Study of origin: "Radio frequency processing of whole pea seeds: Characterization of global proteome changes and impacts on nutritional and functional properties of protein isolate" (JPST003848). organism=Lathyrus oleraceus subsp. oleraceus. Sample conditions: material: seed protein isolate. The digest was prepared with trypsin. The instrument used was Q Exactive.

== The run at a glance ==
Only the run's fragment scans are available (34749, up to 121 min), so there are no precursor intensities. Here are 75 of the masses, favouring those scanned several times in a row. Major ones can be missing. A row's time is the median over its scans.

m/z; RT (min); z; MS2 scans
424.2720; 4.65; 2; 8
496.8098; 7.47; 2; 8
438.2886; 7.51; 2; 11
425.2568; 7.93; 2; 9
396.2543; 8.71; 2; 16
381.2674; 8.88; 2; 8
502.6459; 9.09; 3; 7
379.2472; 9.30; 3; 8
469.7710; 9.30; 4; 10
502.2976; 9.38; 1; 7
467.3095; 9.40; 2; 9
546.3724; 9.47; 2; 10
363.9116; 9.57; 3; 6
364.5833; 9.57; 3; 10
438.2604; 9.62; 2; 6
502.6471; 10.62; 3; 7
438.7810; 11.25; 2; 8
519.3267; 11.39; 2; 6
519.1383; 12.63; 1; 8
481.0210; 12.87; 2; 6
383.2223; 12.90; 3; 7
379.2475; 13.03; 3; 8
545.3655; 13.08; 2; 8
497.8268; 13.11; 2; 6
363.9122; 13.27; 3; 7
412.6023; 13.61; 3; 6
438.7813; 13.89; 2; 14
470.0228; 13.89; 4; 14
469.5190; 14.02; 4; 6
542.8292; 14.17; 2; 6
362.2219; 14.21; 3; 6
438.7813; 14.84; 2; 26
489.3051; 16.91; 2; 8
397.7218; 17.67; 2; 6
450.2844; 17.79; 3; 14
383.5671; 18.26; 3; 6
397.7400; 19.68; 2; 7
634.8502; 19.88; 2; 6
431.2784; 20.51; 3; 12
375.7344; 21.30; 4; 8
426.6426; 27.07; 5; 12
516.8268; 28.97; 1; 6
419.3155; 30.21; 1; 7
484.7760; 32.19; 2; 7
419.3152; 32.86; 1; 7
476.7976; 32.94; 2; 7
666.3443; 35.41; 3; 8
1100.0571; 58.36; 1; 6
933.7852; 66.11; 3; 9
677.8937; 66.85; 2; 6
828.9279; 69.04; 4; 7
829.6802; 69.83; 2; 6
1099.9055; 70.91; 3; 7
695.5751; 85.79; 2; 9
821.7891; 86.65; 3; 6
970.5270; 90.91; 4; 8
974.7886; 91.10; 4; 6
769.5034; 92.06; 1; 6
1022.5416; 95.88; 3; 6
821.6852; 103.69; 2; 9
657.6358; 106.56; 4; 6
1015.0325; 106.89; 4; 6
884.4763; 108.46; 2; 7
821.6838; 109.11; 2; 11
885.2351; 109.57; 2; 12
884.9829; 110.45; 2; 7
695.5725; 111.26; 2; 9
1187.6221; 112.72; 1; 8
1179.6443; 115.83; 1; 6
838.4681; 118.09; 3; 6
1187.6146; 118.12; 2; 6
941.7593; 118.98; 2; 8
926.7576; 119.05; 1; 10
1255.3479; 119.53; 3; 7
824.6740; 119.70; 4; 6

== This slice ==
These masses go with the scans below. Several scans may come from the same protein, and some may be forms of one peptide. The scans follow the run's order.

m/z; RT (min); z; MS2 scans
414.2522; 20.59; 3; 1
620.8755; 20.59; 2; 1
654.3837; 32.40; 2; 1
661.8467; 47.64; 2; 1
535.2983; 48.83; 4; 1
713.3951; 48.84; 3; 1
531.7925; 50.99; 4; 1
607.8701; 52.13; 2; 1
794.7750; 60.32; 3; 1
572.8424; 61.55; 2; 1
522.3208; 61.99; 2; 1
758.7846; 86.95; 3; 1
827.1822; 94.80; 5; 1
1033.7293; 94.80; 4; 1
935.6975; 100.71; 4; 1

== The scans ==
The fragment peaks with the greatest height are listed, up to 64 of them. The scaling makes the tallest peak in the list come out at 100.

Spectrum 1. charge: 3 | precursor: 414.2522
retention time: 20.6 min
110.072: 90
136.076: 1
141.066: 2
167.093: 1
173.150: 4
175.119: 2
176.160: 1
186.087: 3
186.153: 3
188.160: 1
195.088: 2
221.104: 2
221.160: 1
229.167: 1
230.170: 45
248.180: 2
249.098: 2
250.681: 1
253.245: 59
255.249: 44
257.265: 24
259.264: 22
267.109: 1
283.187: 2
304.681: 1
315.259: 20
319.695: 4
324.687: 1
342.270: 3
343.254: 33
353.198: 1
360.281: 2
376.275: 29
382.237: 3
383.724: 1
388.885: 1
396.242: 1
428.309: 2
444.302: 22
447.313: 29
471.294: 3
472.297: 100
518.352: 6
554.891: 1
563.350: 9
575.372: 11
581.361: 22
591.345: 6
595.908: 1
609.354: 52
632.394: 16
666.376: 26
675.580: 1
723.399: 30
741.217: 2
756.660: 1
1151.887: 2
Suggested sequence: (tmt)-IEHGGAAK(tmt) [0.99]
Source protein: Polyadenylate-binding protein (KIW84_051447, A0A9D4WMI5)
Labelled peaks:
m/z 110.07: Imm-H
m/z 167.09: int HG-CO
m/z 186.09: int GGA
m/z 195.09: int HG
m/z 230.17: cleaved tag
m/z 249.10: int EH-H2O
m/z 267.11: int EH
m/z 315.26: a1
m/z 324.69: b4-H2O++
m/z 343.25: b1
m/z 353.20: b5-H2O++
m/z 376.28: y1
m/z 444.30: a2
m/z 447.31: y2
m/z 472.30: b2
m/z 518.35: y3
m/z 575.37: y4
m/z 581.36: a3
m/z 591.35: b3-H2O
m/z 609.35: b3
m/z 632.39: y5
m/z 666.38: b4
m/z 723.40: b5

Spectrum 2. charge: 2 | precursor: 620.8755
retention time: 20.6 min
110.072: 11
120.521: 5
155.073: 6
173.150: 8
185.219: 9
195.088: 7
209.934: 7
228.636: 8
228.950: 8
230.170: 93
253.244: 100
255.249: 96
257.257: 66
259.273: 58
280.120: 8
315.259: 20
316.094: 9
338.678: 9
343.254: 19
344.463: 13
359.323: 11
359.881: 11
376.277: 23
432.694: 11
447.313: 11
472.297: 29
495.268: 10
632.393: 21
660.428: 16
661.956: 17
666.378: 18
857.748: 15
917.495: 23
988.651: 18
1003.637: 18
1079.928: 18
Same neutral mass as scan 1, in a different charge state and at about the same time. Recurring here: scan 1's b1, b2, b4, y1, y2 and y5.
Suggested sequence: (tmt)-IEHGGAAK(tmt) [0.99]
Source protein: Polyadenylate-binding protein (KIW84_051447, A0A9D4WMI5)
Labelled peaks:
m/z 110.07: Imm-H
m/z 230.17: cleaved tag
m/z 315.26: a1
m/z 343.25: b1
m/z 376.28: y1
m/z 447.31: y2
m/z 472.30: b2
m/z 632.39: y5
m/z 666.38: b4

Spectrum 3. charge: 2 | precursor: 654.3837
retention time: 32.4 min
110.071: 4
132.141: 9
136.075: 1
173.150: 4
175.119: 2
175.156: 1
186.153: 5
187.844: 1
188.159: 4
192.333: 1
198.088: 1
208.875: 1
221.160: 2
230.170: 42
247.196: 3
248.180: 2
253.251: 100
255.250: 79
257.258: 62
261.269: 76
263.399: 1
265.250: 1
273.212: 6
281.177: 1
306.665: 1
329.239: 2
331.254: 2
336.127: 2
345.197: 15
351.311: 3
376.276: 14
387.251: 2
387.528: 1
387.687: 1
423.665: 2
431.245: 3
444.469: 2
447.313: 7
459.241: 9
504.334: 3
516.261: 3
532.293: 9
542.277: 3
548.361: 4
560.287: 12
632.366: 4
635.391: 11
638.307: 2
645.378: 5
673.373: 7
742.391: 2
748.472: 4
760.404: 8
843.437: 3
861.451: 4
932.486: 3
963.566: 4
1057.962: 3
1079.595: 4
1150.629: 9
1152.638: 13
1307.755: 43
Suggested sequence: (tmt)-DNTLSTAK(tmt) [0.99]
Source protein: Polyadenylate-binding protein (KIW84_051447, A0A9D4WMI5)
Labelled peaks:
m/z 230.17: cleaved tag
m/z 345.20: b1
m/z 376.28: y1
m/z 431.25: a2
m/z 447.31: y2
m/z 459.24: b2
m/z 532.29: a3
m/z 542.28: b3-H2O
m/z 548.36: y3
m/z 560.29: b3
m/z 635.39: y4
m/z 645.38: precursor-H2O++
m/z 673.37: b4
m/z 742.39: b5-H2O
m/z 748.47: y5
m/z 760.40: b5
m/z 843.44: b6-H2O
m/z 861.45: b6
m/z 932.49: b7
m/z 963.57: y7
m/z 1307.76: precursor

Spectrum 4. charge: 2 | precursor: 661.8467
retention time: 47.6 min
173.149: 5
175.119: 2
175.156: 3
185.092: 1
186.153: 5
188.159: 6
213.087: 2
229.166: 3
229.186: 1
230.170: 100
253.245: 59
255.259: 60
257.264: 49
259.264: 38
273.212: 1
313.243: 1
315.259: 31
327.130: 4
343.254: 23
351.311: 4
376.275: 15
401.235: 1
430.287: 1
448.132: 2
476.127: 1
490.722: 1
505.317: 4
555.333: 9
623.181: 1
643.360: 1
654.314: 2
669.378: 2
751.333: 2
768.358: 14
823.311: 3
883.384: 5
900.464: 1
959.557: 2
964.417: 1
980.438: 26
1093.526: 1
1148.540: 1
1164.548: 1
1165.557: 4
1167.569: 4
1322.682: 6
Suggested sequence: [+229.1629]-LPDNC[+45.9877]EK[+229.1629] [0.90]
Source protein: Small heat shock protein, chloroplastic (HSP21, P09886)
Labelled peaks:
m/z 230.17: cleaved tag
m/z 315.26: a1
m/z 327.13: int PDN
m/z 343.25: b1
m/z 376.28: y1
m/z 476.13: int PDNC[+45.9877]
m/z 490.72: y6++
m/z 505.32: y2
m/z 555.33: b3
m/z 654.31: y3
m/z 669.38: b4
m/z 751.33: y4-NH3
m/z 768.36: y4
m/z 883.38: y5
m/z 980.44: y6
m/z 1322.68: precursor

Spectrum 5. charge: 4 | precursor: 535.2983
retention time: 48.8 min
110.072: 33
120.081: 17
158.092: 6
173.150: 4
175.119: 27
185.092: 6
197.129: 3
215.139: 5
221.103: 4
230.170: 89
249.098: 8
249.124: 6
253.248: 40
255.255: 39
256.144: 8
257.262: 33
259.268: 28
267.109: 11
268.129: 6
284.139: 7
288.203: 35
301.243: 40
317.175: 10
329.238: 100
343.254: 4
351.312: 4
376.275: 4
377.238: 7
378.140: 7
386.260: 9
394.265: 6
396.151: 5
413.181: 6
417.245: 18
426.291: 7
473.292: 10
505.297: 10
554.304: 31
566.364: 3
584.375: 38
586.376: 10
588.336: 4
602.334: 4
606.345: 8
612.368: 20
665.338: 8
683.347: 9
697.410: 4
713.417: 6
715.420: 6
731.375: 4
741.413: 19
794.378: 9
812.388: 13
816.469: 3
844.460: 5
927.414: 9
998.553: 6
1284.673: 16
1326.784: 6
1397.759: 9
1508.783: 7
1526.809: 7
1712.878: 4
Suggested sequence: (tmt)-VPWEIK(tmt)DEEHEIR [0.99]
Source protein: Small heat shock protein, chloroplastic (HSP21, P09886)
Labelled peaks:
m/z 110.07: Imm-H
m/z 158.09: y1-NH3
m/z 175.12: y1
m/z 230.17: cleaved tag
m/z 249.10: int EH-H2O
m/z 256.14: int PW-CO
m/z 267.11: int EH
m/z 284.14: int PW
m/z 288.20: y2
m/z 301.24: a1
m/z 329.24: b1
m/z 378.14: int EEH-H2O
m/z 396.15: int EEH
m/z 413.18: int PWE
m/z 417.25: y3
m/z 426.29: b2
m/z 473.29: int K(tmt)D
m/z 554.30: y4
m/z 584.38: a3
m/z 586.38: int IK(tmt)D
m/z 602.33: int K(tmt)DE
m/z 612.37: b3
m/z 665.34: y5-H2O
m/z 683.35: y5
m/z 713.42: a4
m/z 715.42: int EIK(tmt)D
m/z 731.38: int K(tmt)DEE
m/z 741.41: b4
m/z 794.38: y6-H2O
m/z 812.39: y6
m/z 927.41: y7
m/z 998.55: int PWEIK(tmt)D
m/z 1284.67: y8
m/z 1326.78: b7
m/z 1397.76: y9
m/z 1508.78: y10-H2O
m/z 1526.81: y10
m/z 1712.88: y11

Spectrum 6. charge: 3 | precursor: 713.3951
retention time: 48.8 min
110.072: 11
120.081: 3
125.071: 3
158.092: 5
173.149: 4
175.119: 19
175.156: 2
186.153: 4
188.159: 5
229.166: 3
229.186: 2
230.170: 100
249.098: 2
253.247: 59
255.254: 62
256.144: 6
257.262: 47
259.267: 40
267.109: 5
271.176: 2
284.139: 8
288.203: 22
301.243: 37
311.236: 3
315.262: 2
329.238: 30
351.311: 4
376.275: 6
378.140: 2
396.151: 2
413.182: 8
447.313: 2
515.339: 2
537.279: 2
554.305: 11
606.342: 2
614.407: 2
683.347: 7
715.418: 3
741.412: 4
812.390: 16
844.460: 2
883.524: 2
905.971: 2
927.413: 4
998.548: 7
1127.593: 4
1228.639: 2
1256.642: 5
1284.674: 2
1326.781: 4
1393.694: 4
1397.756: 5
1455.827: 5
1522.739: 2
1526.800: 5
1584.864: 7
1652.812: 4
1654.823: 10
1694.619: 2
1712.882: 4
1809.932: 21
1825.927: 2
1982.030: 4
The same neutral mass as scan 5, at another charge and at about the same time. Shared peaks include scan 5's y4, y5, y6, y7, y8, y9, y10 and y11.
Suggested sequence: (tmt)-VPWEIK(tmt)DEEHEIR [0.99]
Source protein: Small heat shock protein, chloroplastic (HSP21, P09886)
Labelled peaks:
m/z 110.07: Imm-H
m/z 158.09: y1-NH3
m/z 175.12: y1
m/z 230.17: cleaved tag
m/z 271.18: y2-NH3
m/z 288.20: y2
m/z 301.24: a1
m/z 329.24: b1
m/z 378.14: int EEH-H2O
m/z 396.15: int EEH
m/z 413.18: int PWE
m/z 537.28: y4-NH3
m/z 554.31: y4
m/z 683.35: y5
m/z 715.42: int EIK(tmt)D
m/z 741.41: b4
m/z 812.39: y6
m/z 883.52: int PWEIK(tmt)
m/z 927.41: y7
m/z 998.55: int PWEIK(tmt)D
m/z 1284.67: y8
m/z 1326.78: b7
m/z 1397.76: y9
m/z 1455.83: b8
m/z 1526.80: y10
m/z 1584.86: b9
m/z 1712.88: y11
m/z 1809.93: y12

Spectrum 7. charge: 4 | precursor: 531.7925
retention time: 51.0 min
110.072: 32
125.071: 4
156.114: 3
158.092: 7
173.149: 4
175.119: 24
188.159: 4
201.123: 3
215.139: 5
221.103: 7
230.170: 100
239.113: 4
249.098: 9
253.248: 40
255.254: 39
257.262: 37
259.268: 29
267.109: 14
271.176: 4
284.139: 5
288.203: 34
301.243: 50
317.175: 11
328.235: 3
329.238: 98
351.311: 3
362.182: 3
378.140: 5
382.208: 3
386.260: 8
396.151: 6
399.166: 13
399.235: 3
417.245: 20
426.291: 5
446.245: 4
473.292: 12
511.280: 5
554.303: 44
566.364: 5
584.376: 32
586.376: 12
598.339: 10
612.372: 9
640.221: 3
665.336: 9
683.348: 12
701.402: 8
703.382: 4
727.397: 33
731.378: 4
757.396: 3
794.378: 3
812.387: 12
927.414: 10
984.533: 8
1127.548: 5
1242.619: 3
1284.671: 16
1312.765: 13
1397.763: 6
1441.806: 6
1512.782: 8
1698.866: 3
Suggested sequence: (tmt)-VPWDIK(tmt)DEEHEIR [0.99]
Source protein: a variant or close relative of Small heat shock protein, chloroplastic (HSP21, P09886)
Labelled peaks:
m/z 110.07: Imm-H
m/z 158.09: y1-NH3
m/z 175.12: y1
m/z 230.17: cleaved tag
m/z 239.11: int EH-CO
m/z 249.10: int EH-H2O
m/z 267.11: int EH
m/z 271.18: y2-NH3
m/z 284.14: int PW
m/z 288.20: y2
m/z 301.24: a1
m/z 329.24: b1
m/z 378.14: int EEH-H2O
m/z 396.15: int EEH
m/z 399.17: int PWD
m/z 399.24: y3-H2O
m/z 417.25: y3
m/z 426.29: b2
m/z 473.29: int K(tmt)D
m/z 554.30: y4
m/z 584.38: a3
m/z 586.38: int DIK(tmt)
m/z 612.37: b3
m/z 665.34: y5-H2O
m/z 683.35: y5
m/z 701.40: int DIK(tmt)D
m/z 727.40: b4
m/z 731.38: int K(tmt)DEE
m/z 794.38: y6-H2O
m/z 812.39: y6
m/z 927.41: y7
m/z 984.53: int PWDIK(tmt)D
m/z 1284.67: y8
m/z 1312.77: b7
m/z 1397.76: y9
m/z 1441.81: b8
m/z 1512.78: y10
m/z 1698.87: y11

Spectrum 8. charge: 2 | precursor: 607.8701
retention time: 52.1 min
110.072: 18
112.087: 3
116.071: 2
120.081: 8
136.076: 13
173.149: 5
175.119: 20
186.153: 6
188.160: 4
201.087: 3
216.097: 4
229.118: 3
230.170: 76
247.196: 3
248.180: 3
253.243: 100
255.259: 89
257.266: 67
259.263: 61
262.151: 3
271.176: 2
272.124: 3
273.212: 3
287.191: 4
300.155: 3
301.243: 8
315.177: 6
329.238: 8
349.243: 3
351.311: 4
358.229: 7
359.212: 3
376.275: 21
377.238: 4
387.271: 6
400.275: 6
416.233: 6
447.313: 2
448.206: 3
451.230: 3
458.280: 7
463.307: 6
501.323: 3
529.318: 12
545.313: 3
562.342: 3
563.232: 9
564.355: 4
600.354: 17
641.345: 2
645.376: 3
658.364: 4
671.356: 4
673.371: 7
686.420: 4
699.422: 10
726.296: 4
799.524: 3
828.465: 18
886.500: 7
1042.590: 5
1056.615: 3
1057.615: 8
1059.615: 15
Suggested sequence: (tmt)-VAEAVEVLR [0.99]
Source protein: Polyadenylate-binding protein (KIW84_051447, A0A9D4WMI5)
Labelled peaks:
m/z 112.09: Imm-R-NH3
m/z 175.12: y1
m/z 230.17: cleaved tag
m/z 271.18: y2-NH3
m/z 301.24: a1
m/z 329.24: b1
m/z 387.27: y3
m/z 400.28: b2
m/z 501.32: a3
m/z 529.32: b3
m/z 600.35: b4
m/z 686.42: y6
m/z 699.42: b5
m/z 828.47: b6
m/z 886.50: y8

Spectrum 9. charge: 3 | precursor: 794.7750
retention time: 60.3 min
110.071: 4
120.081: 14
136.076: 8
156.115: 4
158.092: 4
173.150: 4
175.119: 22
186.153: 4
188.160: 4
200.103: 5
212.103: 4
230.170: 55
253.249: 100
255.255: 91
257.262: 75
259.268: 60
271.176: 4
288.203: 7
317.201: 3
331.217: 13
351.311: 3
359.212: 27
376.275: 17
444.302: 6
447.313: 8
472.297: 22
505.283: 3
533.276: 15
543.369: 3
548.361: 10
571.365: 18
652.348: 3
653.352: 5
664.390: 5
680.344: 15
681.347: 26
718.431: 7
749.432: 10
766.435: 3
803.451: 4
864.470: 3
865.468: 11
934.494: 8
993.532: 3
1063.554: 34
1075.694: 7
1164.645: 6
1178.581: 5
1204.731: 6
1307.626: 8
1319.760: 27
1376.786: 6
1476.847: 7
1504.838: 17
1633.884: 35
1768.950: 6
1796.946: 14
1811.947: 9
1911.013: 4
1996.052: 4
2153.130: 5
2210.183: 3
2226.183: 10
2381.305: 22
Suggested sequence: (tmt)-ELVFK(tmt)EDGQEYAQVLR [0.99]
Source protein: Eukaryotic translation initiation factor 4C (KIW84_045381, A0A9D4XNP3)
Labelled peaks:
m/z 120.08: Imm-F
m/z 136.08: Imm-Y
m/z 158.09: y1-NH3
m/z 175.12: y1
m/z 230.17: cleaved tag
m/z 271.18: y2-NH3
m/z 288.20: y2
m/z 331.22: a1
m/z 359.21: b1
m/z 444.30: a2
m/z 472.30: b2
m/z 543.37: a3
m/z 571.37: b3
m/z 718.43: b4
m/z 749.43: y6
m/z 934.49: b12++
m/z 1063.55: y9
m/z 1075.69: b5
m/z 1178.58: y10
m/z 1204.73: b6
m/z 1307.63: y11
m/z 1319.76: b7
m/z 1376.79: b8
m/z 1476.85: a9
m/z 1504.84: b9
m/z 1633.88: b10
m/z 1768.95: a11
m/z 1796.95: b11
m/z 1811.95: y13
m/z 1911.01: y14
m/z 1996.05: b13

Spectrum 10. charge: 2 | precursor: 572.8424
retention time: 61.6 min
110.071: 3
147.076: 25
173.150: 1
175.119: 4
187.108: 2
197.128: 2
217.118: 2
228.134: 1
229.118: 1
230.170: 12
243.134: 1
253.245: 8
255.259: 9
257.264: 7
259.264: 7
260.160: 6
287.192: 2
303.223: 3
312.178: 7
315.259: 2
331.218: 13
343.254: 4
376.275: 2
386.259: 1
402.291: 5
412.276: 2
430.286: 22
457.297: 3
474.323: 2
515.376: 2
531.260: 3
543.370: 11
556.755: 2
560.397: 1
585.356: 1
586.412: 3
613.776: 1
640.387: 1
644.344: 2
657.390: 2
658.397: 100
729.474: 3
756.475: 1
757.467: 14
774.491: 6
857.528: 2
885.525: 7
Suggested sequence: (tmt)-TVIDVQIQ [0.99]
Source protein: Small heat shock protein, chloroplastic (HSP21, P09886)
Labelled peaks:
m/z 147.08: y1
m/z 228.13: int VQ
m/z 229.12: int ID
m/z 230.17: cleaved tag
m/z 243.13: y2-NH3
m/z 260.16: y2
m/z 303.22: a1
m/z 331.22: b1
m/z 402.29: a2
m/z 412.28: b2-H2O
m/z 430.29: b2
m/z 515.38: a3
m/z 543.37: b3
m/z 640.39: b4-H2O
m/z 658.40: b4
m/z 729.47: a5
m/z 757.47: b5
m/z 857.53: a6
m/z 885.53: b6

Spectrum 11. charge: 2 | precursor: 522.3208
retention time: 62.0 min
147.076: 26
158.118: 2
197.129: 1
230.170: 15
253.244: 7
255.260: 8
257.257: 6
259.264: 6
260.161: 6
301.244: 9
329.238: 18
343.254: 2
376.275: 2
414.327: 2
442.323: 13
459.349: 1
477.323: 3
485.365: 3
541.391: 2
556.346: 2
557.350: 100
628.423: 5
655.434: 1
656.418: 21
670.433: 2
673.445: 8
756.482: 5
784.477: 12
Against scan 10, this peptide measures about 101.04 Da lighter. Recurring here: that scan's y1 and y2. Moved by the same mass: scan 10's b2 to 329.24 (b1 here), b3 to 442.32 (b2 here), b4 to 557.35 (b3 here), b5 to 656.42 (b4 here), b6 to 784.48 (b5 here).
Suggested sequence: (tmt)-VIDVQIQ [0.99]
Source protein: Small heat shock protein, chloroplastic (HSP21, P09886)
Labelled peaks:
m/z 147.08: y1
m/z 230.17: cleaved tag
m/z 260.16: y2
m/z 301.24: a1
m/z 329.24: b1
m/z 414.33: a2
m/z 442.32: b2
m/z 557.35: b3
m/z 628.42: a4
m/z 656.42: b4
m/z 756.48: a5
m/z 784.48: b5

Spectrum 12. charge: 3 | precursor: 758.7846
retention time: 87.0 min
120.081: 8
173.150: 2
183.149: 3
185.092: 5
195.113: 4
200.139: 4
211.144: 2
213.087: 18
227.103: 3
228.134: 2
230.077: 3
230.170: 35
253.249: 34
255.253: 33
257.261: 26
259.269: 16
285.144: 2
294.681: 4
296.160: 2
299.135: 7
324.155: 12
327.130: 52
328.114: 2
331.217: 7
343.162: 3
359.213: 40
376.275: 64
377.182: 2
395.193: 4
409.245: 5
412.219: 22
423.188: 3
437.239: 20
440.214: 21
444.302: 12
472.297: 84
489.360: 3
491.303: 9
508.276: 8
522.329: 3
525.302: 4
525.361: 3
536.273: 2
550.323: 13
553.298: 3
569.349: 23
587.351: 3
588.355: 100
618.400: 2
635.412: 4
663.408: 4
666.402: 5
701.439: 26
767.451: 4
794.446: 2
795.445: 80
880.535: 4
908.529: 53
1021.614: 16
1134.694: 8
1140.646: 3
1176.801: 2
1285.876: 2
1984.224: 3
Suggested sequence: (tmt)-EIPPELILPDNILPDK(tmt) [0.99]
Source protein: Gamma carbonic anhydrase 2 (KIW84_050530, A0A9D4WJY9)
Labelled peaks:
m/z 183.15: int IP-CO
m/z 185.09: int PD-CO
m/z 195.11: int PP
m/z 200.14: int NI-CO
m/z 211.14: int IP
m/z 213.09: int PD
m/z 227.10: int PE
m/z 228.13: int NI
m/z 230.08: int DN
m/z 230.17: cleaved tag
m/z 294.68: y3++
m/z 324.16: int PPE
m/z 327.13: int PDN
m/z 331.22: a1
m/z 343.16: int DNI
m/z 359.21: b1
m/z 376.28: y1
m/z 437.24: int IPPE
m/z 440.21: int LPDN
m/z 444.30: a2
m/z 472.30: b2
m/z 491.30: y2
m/z 550.32: int PPELI
m/z 553.30: int PDNIL
m/z 569.35: b3
m/z 588.36: y3
m/z 663.41: int PPELIL
m/z 666.40: b4
m/z 701.44: y4
m/z 767.45: a5
m/z 795.45: b5
m/z 880.54: a6
m/z 908.53: b6
m/z 1021.61: b7
m/z 1134.69: b8
m/z 1140.65: y8

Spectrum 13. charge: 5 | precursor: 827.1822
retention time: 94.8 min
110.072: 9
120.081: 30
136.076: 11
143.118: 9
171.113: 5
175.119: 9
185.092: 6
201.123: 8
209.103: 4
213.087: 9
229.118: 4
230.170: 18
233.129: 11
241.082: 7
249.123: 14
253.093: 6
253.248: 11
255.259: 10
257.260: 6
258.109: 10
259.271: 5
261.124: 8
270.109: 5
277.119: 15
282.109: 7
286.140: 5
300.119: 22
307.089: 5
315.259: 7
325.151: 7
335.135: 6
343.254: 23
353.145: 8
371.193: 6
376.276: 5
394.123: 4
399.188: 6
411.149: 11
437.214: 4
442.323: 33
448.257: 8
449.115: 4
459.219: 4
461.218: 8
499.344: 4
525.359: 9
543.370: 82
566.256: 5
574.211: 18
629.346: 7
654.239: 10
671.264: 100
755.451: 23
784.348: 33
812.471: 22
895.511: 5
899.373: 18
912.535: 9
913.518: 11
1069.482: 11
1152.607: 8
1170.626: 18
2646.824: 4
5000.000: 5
Suggested sequence: [+229.1629]-LVTPDGTQEFEC[+45.9877]PSDVYILDHAEEVGIDLPYSC[+45.9877]R [0.90]
Source protein: Ferredoxin-1, chloroplastic (PETF, P09911)
Labelled peaks:
m/z 110.07: Imm-H
m/z 120.08: Imm-F
m/z 136.08: Imm-Y
m/z 143.12: int GI-CO
m/z 171.11: int GI
m/z 175.12: y1
m/z 185.09: int PS
m/z 201.12: int VT
m/z 209.10: int HA
m/z 213.09: int PD
m/z 229.12: int LD
m/z 230.17: cleaved tag
m/z 233.13: int PY-CO
m/z 249.12: int EF-CO
m/z 253.09: int DH
m/z 258.11: int QE
m/z 261.12: int PY
m/z 270.11: int PDG
m/z 277.12: int EF
m/z 282.11: int PSD-H2O
m/z 286.14: int EVG
m/z 300.12: int PSD
m/z 307.09: y2-NH3
m/z 315.26: a1
m/z 343.25: b1
m/z 394.12: y3-NH3
m/z 399.19: int PSDV
m/z 411.15: y3
m/z 437.21: int LDHA
m/z 442.32: b2
m/z 449.12: int C[+45.9877]PSD
m/z 525.36: b3-H2O
m/z 543.37: b3
m/z 574.21: y4
m/z 654.24: y5-NH3
m/z 671.26: y5
m/z 755.45: b5
m/z 784.35: y6
m/z 812.47: b6
m/z 895.51: b7-H2O
m/z 899.37: y7
m/z 913.52: b7
m/z 1069.48: y9
m/z 1152.61: b9-H2O
m/z 1170.63: b9

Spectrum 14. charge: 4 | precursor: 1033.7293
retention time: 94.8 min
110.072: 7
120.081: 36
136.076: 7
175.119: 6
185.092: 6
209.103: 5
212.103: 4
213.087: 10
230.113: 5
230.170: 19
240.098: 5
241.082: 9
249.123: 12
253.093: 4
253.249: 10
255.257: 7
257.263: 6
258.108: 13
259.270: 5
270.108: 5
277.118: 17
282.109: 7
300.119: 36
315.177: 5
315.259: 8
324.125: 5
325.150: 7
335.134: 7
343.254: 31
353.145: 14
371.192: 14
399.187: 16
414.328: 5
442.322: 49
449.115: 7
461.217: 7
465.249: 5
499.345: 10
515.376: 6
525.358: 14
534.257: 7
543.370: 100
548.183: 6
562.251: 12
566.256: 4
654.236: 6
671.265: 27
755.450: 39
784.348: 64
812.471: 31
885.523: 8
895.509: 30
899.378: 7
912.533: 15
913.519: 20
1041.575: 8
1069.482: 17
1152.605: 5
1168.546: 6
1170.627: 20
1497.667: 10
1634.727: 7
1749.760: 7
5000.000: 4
The same neutral mass as scan 13, at another charge and at about the same time. Recurring here: scan 13's b6, b7, b9, y1, y5, y6, y7 and y9.
Suggested sequence: [+229.1629]-LVTPDGTQEFEC[+45.9877]PSDVYILDHAEEVGIDLPYSC[+45.9877]R [0.90]
Source protein: Ferredoxin-1, chloroplastic (PETF, P09911)
Labelled peaks:
m/z 110.07: Imm-H
m/z 120.08: Imm-F
m/z 136.08: Imm-Y
m/z 175.12: y1
m/z 185.09: int PS
m/z 209.10: int HA
m/z 212.10: int TQ-H2O
m/z 213.09: int PD
m/z 230.11: int TQ
m/z 230.17: cleaved tag
m/z 240.10: int QE-H2O
m/z 249.12: int EF-CO
m/z 253.09: int DH
m/z 258.11: int QE
m/z 270.11: int PDG
m/z 277.12: int EF
m/z 282.11: int PSD-H2O
m/z 300.12: int PSD
m/z 315.26: a1
m/z 343.25: b1
m/z 399.19: int PSDV
m/z 414.33: a2
m/z 442.32: b2
m/z 449.12: int C[+45.9877]PSD
m/z 515.38: a3
m/z 525.36: b3-H2O
m/z 543.37: b3
m/z 562.25: int PSDVY
m/z 654.24: y5-NH3
m/z 671.27: y5
m/z 755.45: b5
m/z 784.35: y6
m/z 812.47: b6
m/z 885.52: a7
m/z 895.51: b7-H2O
m/z 899.38: y7
m/z 913.52: b7
m/z 1041.58: b8
m/z 1069.48: y9
m/z 1152.61: b9-H2O
m/z 1168.55: y10
m/z 1170.63: b9
m/z 1497.67: y13
m/z 1634.73: y14
m/z 1749.76: y15

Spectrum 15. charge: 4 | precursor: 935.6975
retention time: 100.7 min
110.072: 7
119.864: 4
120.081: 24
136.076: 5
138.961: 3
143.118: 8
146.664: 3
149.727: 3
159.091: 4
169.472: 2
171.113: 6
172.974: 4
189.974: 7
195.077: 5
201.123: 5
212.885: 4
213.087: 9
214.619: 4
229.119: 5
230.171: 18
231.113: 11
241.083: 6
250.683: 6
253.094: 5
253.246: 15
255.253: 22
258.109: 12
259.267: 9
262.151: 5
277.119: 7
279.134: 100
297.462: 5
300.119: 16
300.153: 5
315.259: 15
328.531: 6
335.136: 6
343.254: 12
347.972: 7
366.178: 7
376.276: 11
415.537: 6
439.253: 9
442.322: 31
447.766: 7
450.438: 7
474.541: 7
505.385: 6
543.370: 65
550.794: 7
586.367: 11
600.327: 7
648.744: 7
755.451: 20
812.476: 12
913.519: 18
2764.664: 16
Compared with scan 13, this peptide measures about 392.11 Da lighter. Recurring here: that scan's b1, b2, b3, b5, b6 and b7.
Suggested sequence: [+229.1629]-LVTPDGTQEFEC[+45.9877]PSDVYILDHAEEVGIDLPY [0.60]
Source protein: Ferredoxin-1, chloroplastic (PETF, P09911), if the peptide is right
Labelled peaks:
m/z 110.07: Imm-H
m/z 120.08: Imm-F
m/z 136.08: Imm-Y
m/z 143.12: int GI-CO
m/z 171.11: int GI
m/z 201.12: int VT
m/z 213.09: int PD
m/z 229.12: int LD
m/z 230.17: cleaved tag
m/z 253.09: int DH
m/z 258.11: int QE
m/z 277.12: int EF
m/z 279.13: y2
m/z 300.12: int PSD
m/z 315.26: a1
m/z 343.25: b1
m/z 366.18: int LDH
m/z 439.25: int IDLP
m/z 442.32: b2
m/z 543.37: b3
m/z 755.45: b5
m/z 812.48: b6
m/z 913.52: b7

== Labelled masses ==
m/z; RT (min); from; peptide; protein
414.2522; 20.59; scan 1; (tmt)-IEHGGAAK(tmt); Polyadenylate-binding protein (A0A9D4WMI5)
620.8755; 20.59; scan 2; (tmt)-IEHGGAAK(tmt); Polyadenylate-binding protein (A0A9D4WMI5)
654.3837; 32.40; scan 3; (tmt)-DNTLSTAK(tmt); Polyadenylate-binding protein (A0A9D4WMI5)
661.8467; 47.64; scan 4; [+229.1629]-LPDNC[+45.9877]EK[+229.1629]; HSP21
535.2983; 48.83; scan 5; (tmt)-VPWEIK(tmt)DEEHEIR; HSP21
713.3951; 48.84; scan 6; (tmt)-VPWEIK(tmt)DEEHEIR; HSP21
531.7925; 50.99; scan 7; (tmt)-VPWDIK(tmt)DEEHEIR; a variant or close relative of HSP21
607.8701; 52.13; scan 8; (tmt)-VAEAVEVLR; Polyadenylate-binding protein (A0A9D4WMI5)
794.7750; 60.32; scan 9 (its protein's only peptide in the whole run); (tmt)-ELVFK(tmt)EDGQEYAQVLR; Eukaryotic translation initiation factor 4C (A0A9D4XNP3) (rests on one peptide)
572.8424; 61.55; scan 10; (tmt)-TVIDVQIQ; HSP21
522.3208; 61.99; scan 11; (tmt)-VIDVQIQ; HSP21
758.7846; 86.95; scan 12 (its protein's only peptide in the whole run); (tmt)-EIPPELILPDNILPDK(tmt); Gamma carbonic anhydrase 2 (A0A9D4WJY9) (rests on one peptide)
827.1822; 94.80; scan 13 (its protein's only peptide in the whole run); [+229.1629]-LVTPDGTQEFEC[+45.9877]PSDVYILDHAEEVGIDLPYSC[+45.9877]R; PETF (rests on one peptide)
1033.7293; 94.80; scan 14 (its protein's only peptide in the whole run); [+229.1629]-LVTPDGTQEFEC[+45.9877]PSDVYILDHAEEVGIDLPYSC[+45.9877]R; PETF (rests on one peptide)
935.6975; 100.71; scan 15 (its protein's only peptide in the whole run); [+229.1629]-LVTPDGTQEFEC[+45.9877]PSDVYILDHAEEVGIDLPY (uncertain); PETF, if the peptide is right (rests on one peptide)

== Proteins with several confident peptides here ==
- Scans 1, 2, 3 and 8: 3 peptides of Polyadenylate-binding protein (KIW84_051447, A0A9D4WMI5). These scans cover residues 193-200, 555-562 and 589-597 of its 622 residues.
- Scans 4, 5, 6, 7, 10 and 11: 5 peptides of Small heat shock protein, chloroplastic (HSP21, P09886) or of its close relatives.